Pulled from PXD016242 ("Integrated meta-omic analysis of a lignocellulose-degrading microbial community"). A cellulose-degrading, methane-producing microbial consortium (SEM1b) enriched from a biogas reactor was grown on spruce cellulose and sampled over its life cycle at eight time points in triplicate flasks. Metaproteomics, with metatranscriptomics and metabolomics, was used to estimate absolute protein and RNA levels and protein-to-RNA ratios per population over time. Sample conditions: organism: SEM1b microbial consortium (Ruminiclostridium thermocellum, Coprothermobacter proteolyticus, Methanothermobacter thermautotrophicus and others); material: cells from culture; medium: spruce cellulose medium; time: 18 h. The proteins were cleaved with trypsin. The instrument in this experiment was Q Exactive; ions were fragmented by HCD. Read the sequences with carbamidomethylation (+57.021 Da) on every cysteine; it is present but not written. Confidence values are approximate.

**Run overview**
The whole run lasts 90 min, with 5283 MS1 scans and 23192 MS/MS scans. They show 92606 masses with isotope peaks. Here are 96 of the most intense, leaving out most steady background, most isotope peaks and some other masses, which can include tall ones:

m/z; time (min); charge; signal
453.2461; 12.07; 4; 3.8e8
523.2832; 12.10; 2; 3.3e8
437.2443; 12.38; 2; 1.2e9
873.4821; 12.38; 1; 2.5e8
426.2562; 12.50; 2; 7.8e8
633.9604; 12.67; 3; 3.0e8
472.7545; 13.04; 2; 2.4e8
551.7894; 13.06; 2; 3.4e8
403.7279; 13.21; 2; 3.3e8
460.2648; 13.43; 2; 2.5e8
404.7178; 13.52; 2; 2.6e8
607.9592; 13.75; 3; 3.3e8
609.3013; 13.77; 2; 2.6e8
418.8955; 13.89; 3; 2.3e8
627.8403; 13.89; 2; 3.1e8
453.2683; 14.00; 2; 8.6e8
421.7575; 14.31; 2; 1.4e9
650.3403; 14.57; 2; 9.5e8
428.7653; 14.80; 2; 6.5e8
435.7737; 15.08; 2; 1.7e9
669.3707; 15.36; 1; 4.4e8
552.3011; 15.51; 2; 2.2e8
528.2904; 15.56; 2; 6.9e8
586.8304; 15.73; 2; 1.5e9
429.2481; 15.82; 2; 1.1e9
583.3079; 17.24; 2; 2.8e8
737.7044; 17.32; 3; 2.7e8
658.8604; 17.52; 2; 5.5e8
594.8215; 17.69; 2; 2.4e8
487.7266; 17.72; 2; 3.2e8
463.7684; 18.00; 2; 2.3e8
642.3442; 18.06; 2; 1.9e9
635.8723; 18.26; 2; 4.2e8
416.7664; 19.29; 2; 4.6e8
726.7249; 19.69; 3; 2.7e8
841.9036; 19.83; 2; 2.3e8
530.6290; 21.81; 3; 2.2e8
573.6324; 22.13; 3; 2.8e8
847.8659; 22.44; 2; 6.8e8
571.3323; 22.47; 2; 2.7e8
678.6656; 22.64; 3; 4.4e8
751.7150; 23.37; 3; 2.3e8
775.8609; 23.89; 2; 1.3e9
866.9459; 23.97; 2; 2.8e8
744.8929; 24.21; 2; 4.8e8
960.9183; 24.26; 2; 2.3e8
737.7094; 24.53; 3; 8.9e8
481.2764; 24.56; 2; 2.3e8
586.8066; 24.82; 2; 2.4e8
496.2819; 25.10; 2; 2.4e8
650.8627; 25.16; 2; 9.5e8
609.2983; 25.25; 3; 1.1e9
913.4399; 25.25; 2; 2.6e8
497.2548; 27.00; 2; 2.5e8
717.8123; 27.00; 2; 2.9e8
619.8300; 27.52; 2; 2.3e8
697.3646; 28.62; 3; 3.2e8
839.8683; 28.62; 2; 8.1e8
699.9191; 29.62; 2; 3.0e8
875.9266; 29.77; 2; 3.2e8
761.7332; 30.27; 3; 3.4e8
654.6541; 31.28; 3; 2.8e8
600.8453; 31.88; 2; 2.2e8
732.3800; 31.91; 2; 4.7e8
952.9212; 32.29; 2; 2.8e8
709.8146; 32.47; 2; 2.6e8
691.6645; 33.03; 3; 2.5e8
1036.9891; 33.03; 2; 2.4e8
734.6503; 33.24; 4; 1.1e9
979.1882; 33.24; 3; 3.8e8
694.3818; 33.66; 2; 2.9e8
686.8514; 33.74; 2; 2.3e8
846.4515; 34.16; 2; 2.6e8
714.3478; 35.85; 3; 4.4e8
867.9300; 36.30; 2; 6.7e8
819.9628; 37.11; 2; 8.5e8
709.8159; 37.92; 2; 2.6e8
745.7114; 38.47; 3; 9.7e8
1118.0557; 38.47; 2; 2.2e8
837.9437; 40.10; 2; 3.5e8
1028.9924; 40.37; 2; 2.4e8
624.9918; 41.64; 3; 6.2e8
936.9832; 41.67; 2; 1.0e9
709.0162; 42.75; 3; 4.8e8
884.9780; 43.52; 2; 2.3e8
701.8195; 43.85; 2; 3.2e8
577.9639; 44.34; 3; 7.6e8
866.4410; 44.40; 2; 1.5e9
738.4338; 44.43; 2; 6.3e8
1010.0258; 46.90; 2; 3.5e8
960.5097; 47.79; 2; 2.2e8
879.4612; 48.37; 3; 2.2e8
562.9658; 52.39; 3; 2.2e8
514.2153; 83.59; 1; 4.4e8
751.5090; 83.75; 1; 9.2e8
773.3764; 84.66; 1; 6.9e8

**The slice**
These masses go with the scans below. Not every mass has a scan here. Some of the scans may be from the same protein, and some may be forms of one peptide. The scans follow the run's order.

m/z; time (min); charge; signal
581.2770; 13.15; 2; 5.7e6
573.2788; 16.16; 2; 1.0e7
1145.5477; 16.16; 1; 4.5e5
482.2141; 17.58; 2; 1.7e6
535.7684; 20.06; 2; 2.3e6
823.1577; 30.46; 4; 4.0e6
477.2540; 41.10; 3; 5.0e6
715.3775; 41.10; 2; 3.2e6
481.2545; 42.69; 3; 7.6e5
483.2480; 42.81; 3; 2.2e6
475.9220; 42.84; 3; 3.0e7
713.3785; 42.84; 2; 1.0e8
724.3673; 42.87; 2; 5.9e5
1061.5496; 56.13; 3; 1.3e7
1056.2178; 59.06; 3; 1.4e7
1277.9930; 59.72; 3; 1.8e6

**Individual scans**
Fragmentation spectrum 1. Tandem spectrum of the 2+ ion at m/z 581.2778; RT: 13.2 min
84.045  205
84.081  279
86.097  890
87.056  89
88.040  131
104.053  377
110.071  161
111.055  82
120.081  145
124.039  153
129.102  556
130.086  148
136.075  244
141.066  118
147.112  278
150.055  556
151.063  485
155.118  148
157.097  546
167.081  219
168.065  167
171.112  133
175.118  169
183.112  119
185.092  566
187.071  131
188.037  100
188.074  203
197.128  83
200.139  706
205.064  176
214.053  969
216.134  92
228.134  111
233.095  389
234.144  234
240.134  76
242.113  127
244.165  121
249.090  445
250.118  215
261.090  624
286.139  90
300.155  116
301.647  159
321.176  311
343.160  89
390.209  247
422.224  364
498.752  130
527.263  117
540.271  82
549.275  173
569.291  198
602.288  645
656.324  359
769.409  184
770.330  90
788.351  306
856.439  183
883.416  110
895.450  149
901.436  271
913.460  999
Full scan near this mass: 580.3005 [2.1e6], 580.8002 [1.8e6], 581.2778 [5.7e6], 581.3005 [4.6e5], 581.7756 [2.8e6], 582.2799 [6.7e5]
Annotated peaks:
y1	147.112
y2	234.144
y3	321.176
y4	422.224
y5	569.291
y6	656.324
y7	769.409
y8	856.439
y9	913.460
b2	249.090
y1-H2O	129.102
y1-NH3	130.086
y2-H2O	216.134
y9-H2O	895.450
b2-CH4SO	185.092
b3-CH4SO	242.113
p-CH4SO^2	549.275
imm(K-NH3)	84.081
imm(L/I)	86.097
imm(M)	104.053
imm(F)	120.081
ID: TM[+15.9949]GSLSFTSSK (prob. 99%)
From: 4-aminobutyrate aminotransferase (COPRO5265_1072, B5Y9D6, Coprothermobacter proteolyticus)

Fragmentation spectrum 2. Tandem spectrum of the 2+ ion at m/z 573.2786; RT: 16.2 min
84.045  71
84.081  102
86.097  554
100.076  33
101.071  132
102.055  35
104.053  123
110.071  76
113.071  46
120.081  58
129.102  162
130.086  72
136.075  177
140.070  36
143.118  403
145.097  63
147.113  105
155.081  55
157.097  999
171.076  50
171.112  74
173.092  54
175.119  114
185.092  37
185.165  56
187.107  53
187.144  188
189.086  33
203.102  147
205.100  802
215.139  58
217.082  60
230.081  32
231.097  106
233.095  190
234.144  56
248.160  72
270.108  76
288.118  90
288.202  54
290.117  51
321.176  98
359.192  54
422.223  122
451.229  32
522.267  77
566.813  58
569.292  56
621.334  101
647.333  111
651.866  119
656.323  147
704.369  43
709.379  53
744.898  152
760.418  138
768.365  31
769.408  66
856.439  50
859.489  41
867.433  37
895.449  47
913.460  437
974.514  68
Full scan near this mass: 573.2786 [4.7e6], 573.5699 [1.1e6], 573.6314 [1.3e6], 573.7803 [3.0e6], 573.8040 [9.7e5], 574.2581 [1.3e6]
Against scan 1, the neutral mass is about 16.00 Da lighter. The peaks in common include scan 1's y2, y3, y4, y5, y6, y7, y8 and y9. Moved by the same mass: that scan's b2 to 233.095.
Annotated peaks:
y1	147.113
y2	234.144
y3	321.176
y4	422.223
y5	569.292
y6	656.323
y7	769.408
y8	856.439
y9	913.460
b2	233.095
b3	290.117
y1-H2O	129.102
y1-NH3	130.086
y9-H2O	895.449
a2	205.100
imm(K-NH3)	84.081
imm(L/I)	86.097
imm(M)	104.053
imm(F)	120.081
ID: TMGSLSFTSSK (prob. 99%)
From: 4-aminobutyrate aminotransferase (COPRO5265_1072, B5Y9D6, Coprothermobacter proteolyticus)
Likely interfering peptide: TDYM[+15.9949]VAFER/2 at m/z 574.26, with y1 175.119, b2 217.082, y3 451.229, y4 522.267, y5 621.334, y6 768.365

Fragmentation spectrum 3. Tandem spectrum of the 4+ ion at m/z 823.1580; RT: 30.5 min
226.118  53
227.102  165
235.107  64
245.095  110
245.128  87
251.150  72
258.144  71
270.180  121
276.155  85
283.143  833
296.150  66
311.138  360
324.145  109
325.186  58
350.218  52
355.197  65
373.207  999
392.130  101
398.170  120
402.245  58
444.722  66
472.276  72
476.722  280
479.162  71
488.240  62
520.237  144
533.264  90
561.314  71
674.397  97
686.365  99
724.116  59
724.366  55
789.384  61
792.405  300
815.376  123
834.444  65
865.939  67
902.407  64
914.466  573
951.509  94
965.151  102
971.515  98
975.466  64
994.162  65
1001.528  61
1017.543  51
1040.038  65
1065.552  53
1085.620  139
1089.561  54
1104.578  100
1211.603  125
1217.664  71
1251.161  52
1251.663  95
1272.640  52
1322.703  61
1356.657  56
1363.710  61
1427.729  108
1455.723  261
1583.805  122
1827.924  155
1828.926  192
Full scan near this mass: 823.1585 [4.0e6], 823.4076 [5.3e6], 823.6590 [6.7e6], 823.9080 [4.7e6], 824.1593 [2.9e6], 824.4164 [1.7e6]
Annotated peaks:
y2	276.155
y3	373.207
y4	472.276
y9	951.509
y12^2	686.365
y14	1583.805
y14^2	792.405
y15^2	865.939
y16	1827.924
y16^2	914.466
y22^2	1251.161
y22^3	834.444
b2	311.138
b3	398.170
y2-H2O	258.144
y3-H2O	355.197
a2	283.143
internal PQ	226.118
internal PE	227.102
internal FS	235.107
internal PM[+15.9949]	245.095
internal PF	245.128
internal HI	251.150
internal PQV	325.186
internal VHI	350.218
internal PM[+15.9949]M[+15.9949]	392.130
internal SPM[+15.9949]M[+15.9949]	479.162
internal PQVVH	561.314
internal PQVVHI	674.397
y22^2 iso1	1251.663
y16 iso1	1828.926
ID: YFSPM[+15.9949]M[+15.9949]PQVVHIPFPDTYRPPEGVVPEK (prob. 90%)
From: 4-aminobutyrate aminotransferase (COPRO5265_1072, B5Y9D6, Coprothermobacter proteolyticus)

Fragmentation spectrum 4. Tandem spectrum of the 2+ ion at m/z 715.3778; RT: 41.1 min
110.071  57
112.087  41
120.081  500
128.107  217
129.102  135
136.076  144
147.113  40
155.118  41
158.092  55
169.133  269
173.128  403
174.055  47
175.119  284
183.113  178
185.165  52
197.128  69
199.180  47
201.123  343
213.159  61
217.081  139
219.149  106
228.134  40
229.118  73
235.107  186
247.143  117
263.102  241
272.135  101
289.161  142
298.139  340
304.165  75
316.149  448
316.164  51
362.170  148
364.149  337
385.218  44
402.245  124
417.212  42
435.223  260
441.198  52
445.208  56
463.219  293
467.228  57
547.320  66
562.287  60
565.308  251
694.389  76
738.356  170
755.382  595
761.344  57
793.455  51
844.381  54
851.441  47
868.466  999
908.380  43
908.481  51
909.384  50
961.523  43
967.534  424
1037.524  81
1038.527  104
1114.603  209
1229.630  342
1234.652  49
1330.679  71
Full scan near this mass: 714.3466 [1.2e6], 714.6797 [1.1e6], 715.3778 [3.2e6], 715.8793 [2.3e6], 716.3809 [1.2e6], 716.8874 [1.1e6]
Annotated peaks:
y1	175.119
y2	289.161
y3	402.245
y4	565.308
y5	755.382
y6	868.466
y7	967.534
y8	1114.603
y9	1229.630
y10	1330.679
b2	201.123
b3	316.149
b4	463.219
b5	562.287
y1-NH3	158.092
y2-NH3	272.135
y3-NH3	385.218
y5-NH3	738.356
y6-NH3	851.441
b2-H2O	183.113
b3-H2O	298.139
b4-H2O	445.208
a2	173.128
a4	435.223
internal VI-CO	185.165
internal VI	213.159
internal TD	217.081
internal FV-CO	219.149
internal LN	228.134
internal DF-CO	235.107
internal FV	247.143
internal DF	263.102
internal IW[+3.9949]	304.165
internal DFV	362.170
internal TDF	364.149
internal IW[+3.9949]Y	467.228
imm(R-NH3)	112.087
imm(F)	120.081
imm(Y)	136.076
ID: VTDFVIW[+3.9949]YLNR (prob. 90%)
From: 4-aminobutyrate aminotransferase (COPRO5265_1072, B5Y9D6, Coprothermobacter proteolyticus)

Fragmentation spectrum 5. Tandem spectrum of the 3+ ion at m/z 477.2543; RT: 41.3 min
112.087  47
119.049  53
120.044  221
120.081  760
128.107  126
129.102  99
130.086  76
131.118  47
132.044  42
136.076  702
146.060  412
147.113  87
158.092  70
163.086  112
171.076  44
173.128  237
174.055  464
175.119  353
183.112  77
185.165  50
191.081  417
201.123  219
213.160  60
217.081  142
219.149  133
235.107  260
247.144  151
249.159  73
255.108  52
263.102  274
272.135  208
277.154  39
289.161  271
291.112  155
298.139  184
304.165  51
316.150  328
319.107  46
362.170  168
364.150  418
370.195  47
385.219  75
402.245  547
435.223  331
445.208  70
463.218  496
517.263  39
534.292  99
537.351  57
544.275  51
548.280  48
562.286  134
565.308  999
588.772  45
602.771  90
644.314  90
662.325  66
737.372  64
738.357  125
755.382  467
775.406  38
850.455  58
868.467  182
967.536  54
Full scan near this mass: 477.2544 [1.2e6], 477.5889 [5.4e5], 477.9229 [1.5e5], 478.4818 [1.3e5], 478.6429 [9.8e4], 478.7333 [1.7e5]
Same neutral mass as scan 4, in a different charge state and at about the same time. The peaks in common include that scan's b5, y1, y2, y3, y4, y5, y6 and y7.
Annotated peaks:
y1	175.119
y2	289.161
y3	402.245
y4	565.308
y5	755.382
y6	868.467
y7	967.536
b2	201.123
b3	316.150
b4	463.218
b5	562.286
y1-NH3	158.092
y2-NH3	272.135
y3-NH3	385.219
y4-NH3	548.280
y5-NH3	738.357
b2-H2O	183.112
b3-H2O	298.139
b4-H2O	445.208
b5-H2O	544.275
a2	173.128
a4	435.223
a5	534.292
internal VI-CO	185.165
internal VI	213.160
internal TD	217.081
internal FV-CO	219.149
internal DF-CO	235.107
internal FV	247.144
internal YL-CO	249.159
internal DF	263.102
internal YL	277.154
internal IW[+3.9949]	304.165
internal DFV	362.170
internal TDF	364.150
imm(R-NH3)	112.087
imm(F)	120.081
imm(Y)	136.076
ID: VTDFVIW[+3.9949]YLNR (prob. 90%)
From: 4-aminobutyrate aminotransferase (COPRO5265_1072, B5Y9D6, Coprothermobacter proteolyticus)

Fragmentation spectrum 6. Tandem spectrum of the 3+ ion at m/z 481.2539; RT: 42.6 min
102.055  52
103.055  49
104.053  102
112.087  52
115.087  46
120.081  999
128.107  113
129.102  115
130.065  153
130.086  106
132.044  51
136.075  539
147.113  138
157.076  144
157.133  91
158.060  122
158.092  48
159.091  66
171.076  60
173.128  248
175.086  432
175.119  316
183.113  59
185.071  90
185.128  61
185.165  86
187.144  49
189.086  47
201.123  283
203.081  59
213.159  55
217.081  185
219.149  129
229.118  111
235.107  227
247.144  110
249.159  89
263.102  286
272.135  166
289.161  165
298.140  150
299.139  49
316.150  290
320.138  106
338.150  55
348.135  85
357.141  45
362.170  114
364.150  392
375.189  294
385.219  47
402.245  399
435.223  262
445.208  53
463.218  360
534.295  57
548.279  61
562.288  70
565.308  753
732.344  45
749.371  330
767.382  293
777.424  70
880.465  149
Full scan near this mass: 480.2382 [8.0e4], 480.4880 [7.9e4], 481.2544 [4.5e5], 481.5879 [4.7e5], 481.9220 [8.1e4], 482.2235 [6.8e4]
Compared with scan 5, the neutral mass is about 12.00 Da heavier. Shared peaks include that scan's b2, b3, b4, b5, y1, y2, y3 and y4. Moved by the same mass: that scan's y5 to 767.382, y6 to 880.465.
Annotated peaks:
y1	175.119
y2	289.161
y3	402.245
y4	565.308
y5	767.382
y6	880.465
b2	201.123
b3	316.150
b4	463.218
b5	562.288
y1-NH3	158.092
y2-NH3	272.135
y3-NH3	385.219
y4-NH3	548.279
b2-H2O	183.113
b3-H2O	298.140
b4-H2O	445.208
a2	173.128
a4	435.223
a5	534.295
internal VI-CO	185.165
internal TD-CO	189.086
internal VI	213.159
internal TD	217.081
internal FV-CO	219.149
internal DF-CO	235.107
internal FV	247.144
internal DF	263.102
internal DFV	362.170
internal TDF	364.150
imm(R-NH3)	112.087
imm(F)	120.081
imm(Y)	136.075
imm(W)	159.091
ID: VTDFVIW[+15.9949]YLNR (prob. 90%)
From: 4-aminobutyrate aminotransferase (COPRO5265_1072, B5Y9D6, Coprothermobacter proteolyticus)

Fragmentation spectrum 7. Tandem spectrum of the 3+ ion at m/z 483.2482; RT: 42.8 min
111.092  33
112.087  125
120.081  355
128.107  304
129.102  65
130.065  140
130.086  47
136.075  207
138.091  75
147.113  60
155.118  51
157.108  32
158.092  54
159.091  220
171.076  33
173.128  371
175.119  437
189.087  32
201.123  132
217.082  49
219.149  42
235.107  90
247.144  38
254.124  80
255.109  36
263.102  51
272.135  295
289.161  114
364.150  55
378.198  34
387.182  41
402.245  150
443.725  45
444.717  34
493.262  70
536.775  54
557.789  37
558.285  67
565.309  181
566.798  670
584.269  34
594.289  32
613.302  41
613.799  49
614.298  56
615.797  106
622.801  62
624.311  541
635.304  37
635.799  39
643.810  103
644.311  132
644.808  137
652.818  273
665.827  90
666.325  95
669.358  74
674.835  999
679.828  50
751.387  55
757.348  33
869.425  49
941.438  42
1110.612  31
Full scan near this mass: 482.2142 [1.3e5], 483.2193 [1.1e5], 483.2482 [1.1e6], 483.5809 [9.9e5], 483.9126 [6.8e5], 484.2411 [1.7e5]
Against scan 6, the neutral mass is about 5.98 Da heavier. Recurring here: scan 6's b2, y1, y2, y3 and y4.
Annotated peaks:
y1	175.119
y2	289.161
y3	402.245
y4	565.309
y5	751.387
y8	1110.612
y9^2	624.311
y10^2	674.835
b2	201.123
b5	584.269
y1-H2O	157.108
y1-NH3	158.092
y2-NH3	272.135
y9-NH3^2	615.797
y10-H2O^2	665.827
y10-NH3^2	666.325
a2	173.128
internal FV-CO	219.149
internal FV	247.144
imm(R-NH3)	112.087
imm(F)	120.081
imm(Y)	136.075
imm(W)	159.091
ID: VTDFVIWYLNR and a sodium ion in place of a proton (+21.982 Da), position not fixed by the fragments (prob. 90%)
From: 4-aminobutyrate aminotransferase (COPRO5265_1072, B5Y9D6, Coprothermobacter proteolyticus)

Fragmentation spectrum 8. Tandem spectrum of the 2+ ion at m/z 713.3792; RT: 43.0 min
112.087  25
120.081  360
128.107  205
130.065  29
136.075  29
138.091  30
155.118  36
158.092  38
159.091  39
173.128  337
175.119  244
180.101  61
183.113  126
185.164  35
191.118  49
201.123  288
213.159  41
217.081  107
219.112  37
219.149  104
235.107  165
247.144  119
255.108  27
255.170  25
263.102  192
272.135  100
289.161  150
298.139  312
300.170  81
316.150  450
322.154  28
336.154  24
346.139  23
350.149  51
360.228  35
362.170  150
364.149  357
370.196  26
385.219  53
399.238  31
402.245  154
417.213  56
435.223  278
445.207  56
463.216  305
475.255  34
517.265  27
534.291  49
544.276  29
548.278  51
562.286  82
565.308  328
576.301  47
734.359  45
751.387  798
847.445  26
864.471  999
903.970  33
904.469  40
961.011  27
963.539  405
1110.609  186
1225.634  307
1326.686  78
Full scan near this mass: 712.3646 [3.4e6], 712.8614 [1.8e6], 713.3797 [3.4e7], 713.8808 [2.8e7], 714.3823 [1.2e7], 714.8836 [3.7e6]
Relative to scan 4, this peptide measures about 4.00 Da lighter. Recurring here: scan 4's b2, b3, b4, b5, y1, y2, y3 and y4. Shifted by that mass: scan 4's y5 to 751.387, y6 to 864.471, y7 to 963.539, y8 to 1110.609, y9 to 1225.634.
Annotated peaks:
y1	175.119
y2	289.161
y3	402.245
y4	565.308
y5	751.387
y6	864.471
y7	963.539
y8	1110.609
y9	1225.634
y10	1326.686
b2	201.123
b3	316.150
b4	463.216
b5	562.286
y1-NH3	158.092
y2-NH3	272.135
y3-NH3	385.219
y4-NH3	548.278
y5-NH3	734.359
y6-NH3	847.445
b2-H2O	183.113
b3-H2O	298.139
b4-H2O	445.207
b5-H2O	544.276
a2	173.128
a4	435.223
a5	534.291
internal VI-CO	185.164
internal VI	213.159
internal TD	217.081
internal FV-CO	219.149
internal DF-CO	235.107
internal FV	247.144
internal DF	263.102
internal IW	300.170
internal WY-CO	322.154
internal TDF-H2O	346.139
internal WY	350.149
internal FVI	360.228
internal DFV	362.170
internal TDF	364.149
internal VIW	399.238
internal DFVI	475.255
imm(R-NH3)	112.087
imm(F)	120.081
imm(Y)	136.075
imm(W)	159.091
ID: VTDFVIWYLNR (prob. 99%)
From: 4-aminobutyrate aminotransferase (COPRO5265_1072, B5Y9D6, Coprothermobacter proteolyticus)

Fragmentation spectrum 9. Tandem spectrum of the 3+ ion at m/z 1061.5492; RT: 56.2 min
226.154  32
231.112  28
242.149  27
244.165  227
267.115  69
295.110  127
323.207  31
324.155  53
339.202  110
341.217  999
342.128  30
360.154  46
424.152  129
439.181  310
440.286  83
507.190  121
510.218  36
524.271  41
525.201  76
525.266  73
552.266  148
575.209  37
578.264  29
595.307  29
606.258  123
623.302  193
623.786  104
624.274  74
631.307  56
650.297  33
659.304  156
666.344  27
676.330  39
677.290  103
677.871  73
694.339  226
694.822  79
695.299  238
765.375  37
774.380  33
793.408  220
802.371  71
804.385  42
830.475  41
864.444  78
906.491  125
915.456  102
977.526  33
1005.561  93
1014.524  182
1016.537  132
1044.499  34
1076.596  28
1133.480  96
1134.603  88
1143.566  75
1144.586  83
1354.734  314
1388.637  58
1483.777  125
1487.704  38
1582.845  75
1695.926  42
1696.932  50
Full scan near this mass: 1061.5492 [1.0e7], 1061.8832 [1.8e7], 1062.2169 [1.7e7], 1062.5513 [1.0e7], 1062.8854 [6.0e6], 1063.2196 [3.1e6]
Annotated peaks: nothing assigned
ID: no reliable match

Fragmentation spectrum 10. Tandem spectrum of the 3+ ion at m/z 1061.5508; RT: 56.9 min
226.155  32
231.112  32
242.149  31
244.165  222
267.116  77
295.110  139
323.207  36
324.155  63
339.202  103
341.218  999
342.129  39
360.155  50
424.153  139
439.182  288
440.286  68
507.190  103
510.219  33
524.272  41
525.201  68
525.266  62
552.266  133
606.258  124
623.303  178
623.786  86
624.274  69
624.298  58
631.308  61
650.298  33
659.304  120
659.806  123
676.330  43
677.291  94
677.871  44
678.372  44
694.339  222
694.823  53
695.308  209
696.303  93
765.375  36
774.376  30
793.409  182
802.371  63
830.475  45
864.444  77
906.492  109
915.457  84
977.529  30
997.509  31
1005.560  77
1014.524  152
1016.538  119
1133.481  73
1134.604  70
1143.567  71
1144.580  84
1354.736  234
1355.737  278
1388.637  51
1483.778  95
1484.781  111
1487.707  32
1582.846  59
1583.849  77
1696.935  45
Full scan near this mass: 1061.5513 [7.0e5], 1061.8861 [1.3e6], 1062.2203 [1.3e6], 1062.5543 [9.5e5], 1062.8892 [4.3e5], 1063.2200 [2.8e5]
Annotated peaks:
y2	244.165
y3	341.218
y4	440.286
y8	830.475
y10	1016.538
y13	1354.736
y13^2	677.871
y14	1483.778
y15	1582.846
b2	295.110
b3	424.153
b4	525.201
b5	624.274
b6	695.308
b13	1388.637
b14	1487.707
y2-H2O	226.155
y3-H2O	323.207
b2-CH4SO	231.112
b3-CH4SO	360.155
b4-H2O	507.190
b5-H2O	606.258
b6-CH4SO	631.308
b6-H2O	677.291
a2	267.116
internal IQ	242.149
internal PPE	324.155
internal PIQ	339.202
internal PIQGE	525.266
internal PPED[+14.0157]V	552.266
internal PPED[+14.0157]VA	623.303
y13^2 iso1	678.372
y13 iso1	1355.737
y14 iso1	1484.781
y15 iso1	1583.849
ID: M[+15.9949]FETVAPPED[+14.0157]VAAVLVEPIQGEGGYIVPPK (prob. 50%); M[+15.9949]FETVAPPE[+14.0157]DVAAVLVEPIQGEGGYIVPPK (prob. 25%); other (prob. 25%)
From: 4-aminobutyrate aminotransferase (COPRO5265_1072, B5Y9D6, Coprothermobacter proteolyticus), if the peptide is right

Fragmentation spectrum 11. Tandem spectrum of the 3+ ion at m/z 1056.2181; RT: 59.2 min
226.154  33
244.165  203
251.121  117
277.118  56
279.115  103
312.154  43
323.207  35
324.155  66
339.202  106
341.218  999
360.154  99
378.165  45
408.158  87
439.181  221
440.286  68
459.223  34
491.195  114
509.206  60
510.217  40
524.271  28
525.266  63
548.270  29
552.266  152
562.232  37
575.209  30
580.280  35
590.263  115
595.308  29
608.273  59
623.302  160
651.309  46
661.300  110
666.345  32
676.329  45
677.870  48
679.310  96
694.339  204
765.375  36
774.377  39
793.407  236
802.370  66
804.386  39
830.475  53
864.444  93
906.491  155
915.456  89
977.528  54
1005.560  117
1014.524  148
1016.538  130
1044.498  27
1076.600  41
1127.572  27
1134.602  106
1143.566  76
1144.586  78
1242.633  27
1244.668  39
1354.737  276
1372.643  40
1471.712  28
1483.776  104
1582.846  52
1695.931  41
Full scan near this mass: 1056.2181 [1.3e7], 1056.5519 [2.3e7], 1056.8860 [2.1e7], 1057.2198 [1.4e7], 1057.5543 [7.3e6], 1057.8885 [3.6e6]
Annotated peaks:
y2	244.165
y3	341.218
y4	440.286
y8	830.475
y10	1016.538
y13	1354.737
y13^2	677.870
y14	1483.776
y15	1582.846
y16	1695.931
y24^2	1244.668
b2	279.115
b3	408.158
b4	509.206
b5	608.273
b6	679.310
b13	1372.643
b14	1471.712
y2-H2O	226.154
y3-H2O	323.207
y11-NH3	1127.572
b4-H2O	491.195
b5-H2O	590.263
b6-H2O	661.300
a2	251.121
a5	580.280
internal FE	277.118
internal PPE	324.155
internal PIQ	339.202
internal FET-H2O	360.154
internal FET	378.165
internal PIQGE	525.266
internal PPED[+14.0157]V	552.266
internal PPED[+14.0157]VA	623.302
ID: MFETVAPPED[+14.0157]VAAVLVEPIQGEGGYIVPPK (prob. 60%); MFETVAPPE[+14.0157]DVAAVLVEPIQGEGGYIVPPK (prob. 25%); other (prob. 15%)
From: 4-aminobutyrate aminotransferase (COPRO5265_1072, B5Y9D6, Coprothermobacter proteolyticus)

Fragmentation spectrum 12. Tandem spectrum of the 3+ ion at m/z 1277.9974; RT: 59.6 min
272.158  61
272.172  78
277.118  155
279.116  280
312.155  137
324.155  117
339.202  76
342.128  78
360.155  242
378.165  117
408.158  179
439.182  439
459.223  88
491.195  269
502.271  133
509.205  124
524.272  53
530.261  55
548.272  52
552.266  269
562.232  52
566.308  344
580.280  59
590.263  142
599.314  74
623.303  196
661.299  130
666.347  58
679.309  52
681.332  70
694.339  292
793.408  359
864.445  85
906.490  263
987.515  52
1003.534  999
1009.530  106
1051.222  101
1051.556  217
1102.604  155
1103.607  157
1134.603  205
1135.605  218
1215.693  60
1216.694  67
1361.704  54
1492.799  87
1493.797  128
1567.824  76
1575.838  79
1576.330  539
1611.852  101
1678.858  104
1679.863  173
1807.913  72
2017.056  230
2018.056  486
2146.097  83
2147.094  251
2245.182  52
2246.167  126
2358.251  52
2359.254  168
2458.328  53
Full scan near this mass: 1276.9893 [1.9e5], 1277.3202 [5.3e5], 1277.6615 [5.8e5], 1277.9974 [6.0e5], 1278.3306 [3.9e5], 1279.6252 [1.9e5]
Annotated peaks:
y2	272.172
y4	566.308
y5	681.332
y7	906.490
y8	1003.534
y8^2	502.271
y9	1102.604
y10	1215.693
y13	1492.799
y15	1678.858
y18	2017.056
y19	2146.097
y20	2245.182
y21	2358.251
b2	279.116
b3	408.158
b4	509.205
b6	679.309
y29-H2O^2	1567.824
b4-H2O	491.195
b5-H2O	590.263
b6-H2O	661.299
internal TVA	272.158
internal PIQ	339.202
internal PED	342.128
internal FET-H2O	360.155
internal FET	378.165
y9 iso1	1103.607
y10 iso1	1216.694
y13 iso1	1493.797
y15 iso1	1679.863
y18 iso1	2018.056
y19 iso1	2147.094
y20 iso1	2246.167
y21 iso1	2359.254
ID: MFETVAP[+15.9949]PEDVAAVLVEPIQGEGGYIVPPKDFFPR isolated at M+1 (prob. 45%); MFETVAPP[+15.9949]EDVAAVLVEPIQGEGGYIVPPKDFFPR isolated at M+1 (prob. 45%)
From: 4-aminobutyrate aminotransferase (COPRO5265_1072, B5Y9D6, Coprothermobacter proteolyticus)

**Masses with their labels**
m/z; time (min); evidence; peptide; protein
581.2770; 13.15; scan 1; TM[+15.9949]GSLSFTSSK; 4-aminobutyrate aminotransferase (B5Y9D6)
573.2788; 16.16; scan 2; TMGSLSFTSSK; 4-aminobutyrate aminotransferase (B5Y9D6)
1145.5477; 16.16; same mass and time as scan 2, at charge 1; TMGSLSFTSSK; 4-aminobutyrate aminotransferase (B5Y9D6)
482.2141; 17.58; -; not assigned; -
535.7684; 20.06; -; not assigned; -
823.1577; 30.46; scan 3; YFSPM[+15.9949]M[+15.9949]PQVVHIPFPDTYRPPEGVVPEK; 4-aminobutyrate aminotransferase (B5Y9D6)
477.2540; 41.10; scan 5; VTDFVIW[+3.9949]YLNR; 4-aminobutyrate aminotransferase (B5Y9D6)
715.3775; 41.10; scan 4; VTDFVIW[+3.9949]YLNR; 4-aminobutyrate aminotransferase (B5Y9D6)
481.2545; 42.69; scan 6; VTDFVIW[+15.9949]YLNR; 4-aminobutyrate aminotransferase (B5Y9D6)
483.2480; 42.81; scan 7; VTDFVIWYLNR with a sodium ion in place of a proton (+21.982 Da) (unlocalised); 4-aminobutyrate aminotransferase (B5Y9D6)
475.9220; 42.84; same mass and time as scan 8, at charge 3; VTDFVIWYLNR; 4-aminobutyrate aminotransferase (B5Y9D6)
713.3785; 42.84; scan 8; VTDFVIWYLNR; 4-aminobutyrate aminotransferase (B5Y9D6)
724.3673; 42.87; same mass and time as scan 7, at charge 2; VTDFVIWYLNR plus a sodium ion in place of a proton (+21.982 Da), site not determined; 4-aminobutyrate aminotransferase (B5Y9D6)
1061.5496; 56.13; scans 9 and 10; M[+15.9949]FETVAPPED[+14.0157]VAAVLVEPIQGEGGYIVPPK (uncertain); 4-aminobutyrate aminotransferase (B5Y9D6), if the peptide is right
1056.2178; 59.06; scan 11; MFETVAPPED[+14.0157]VAAVLVEPIQGEGGYIVPPK (site uncertain); 4-aminobutyrate aminotransferase (B5Y9D6)
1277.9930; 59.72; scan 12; MFETVAP[+15.9949]PEDVAAVLVEPIQGEGGYIVPPKDFFPR isolated at M+1 (site uncertain); 4-aminobutyrate aminotransferase (B5Y9D6)

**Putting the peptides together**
- Scans 1, 2, 3, 4, 5, 6, 7, 8, 11 and 12: 5 peptides of 4-aminobutyrate aminotransferase (COPRO5265_1072, B5Y9D6, Coprothermobacter proteolyticus). These scans cover residues 153-163 and 169-242 of its 440 residues. Scan 10 may belong here too.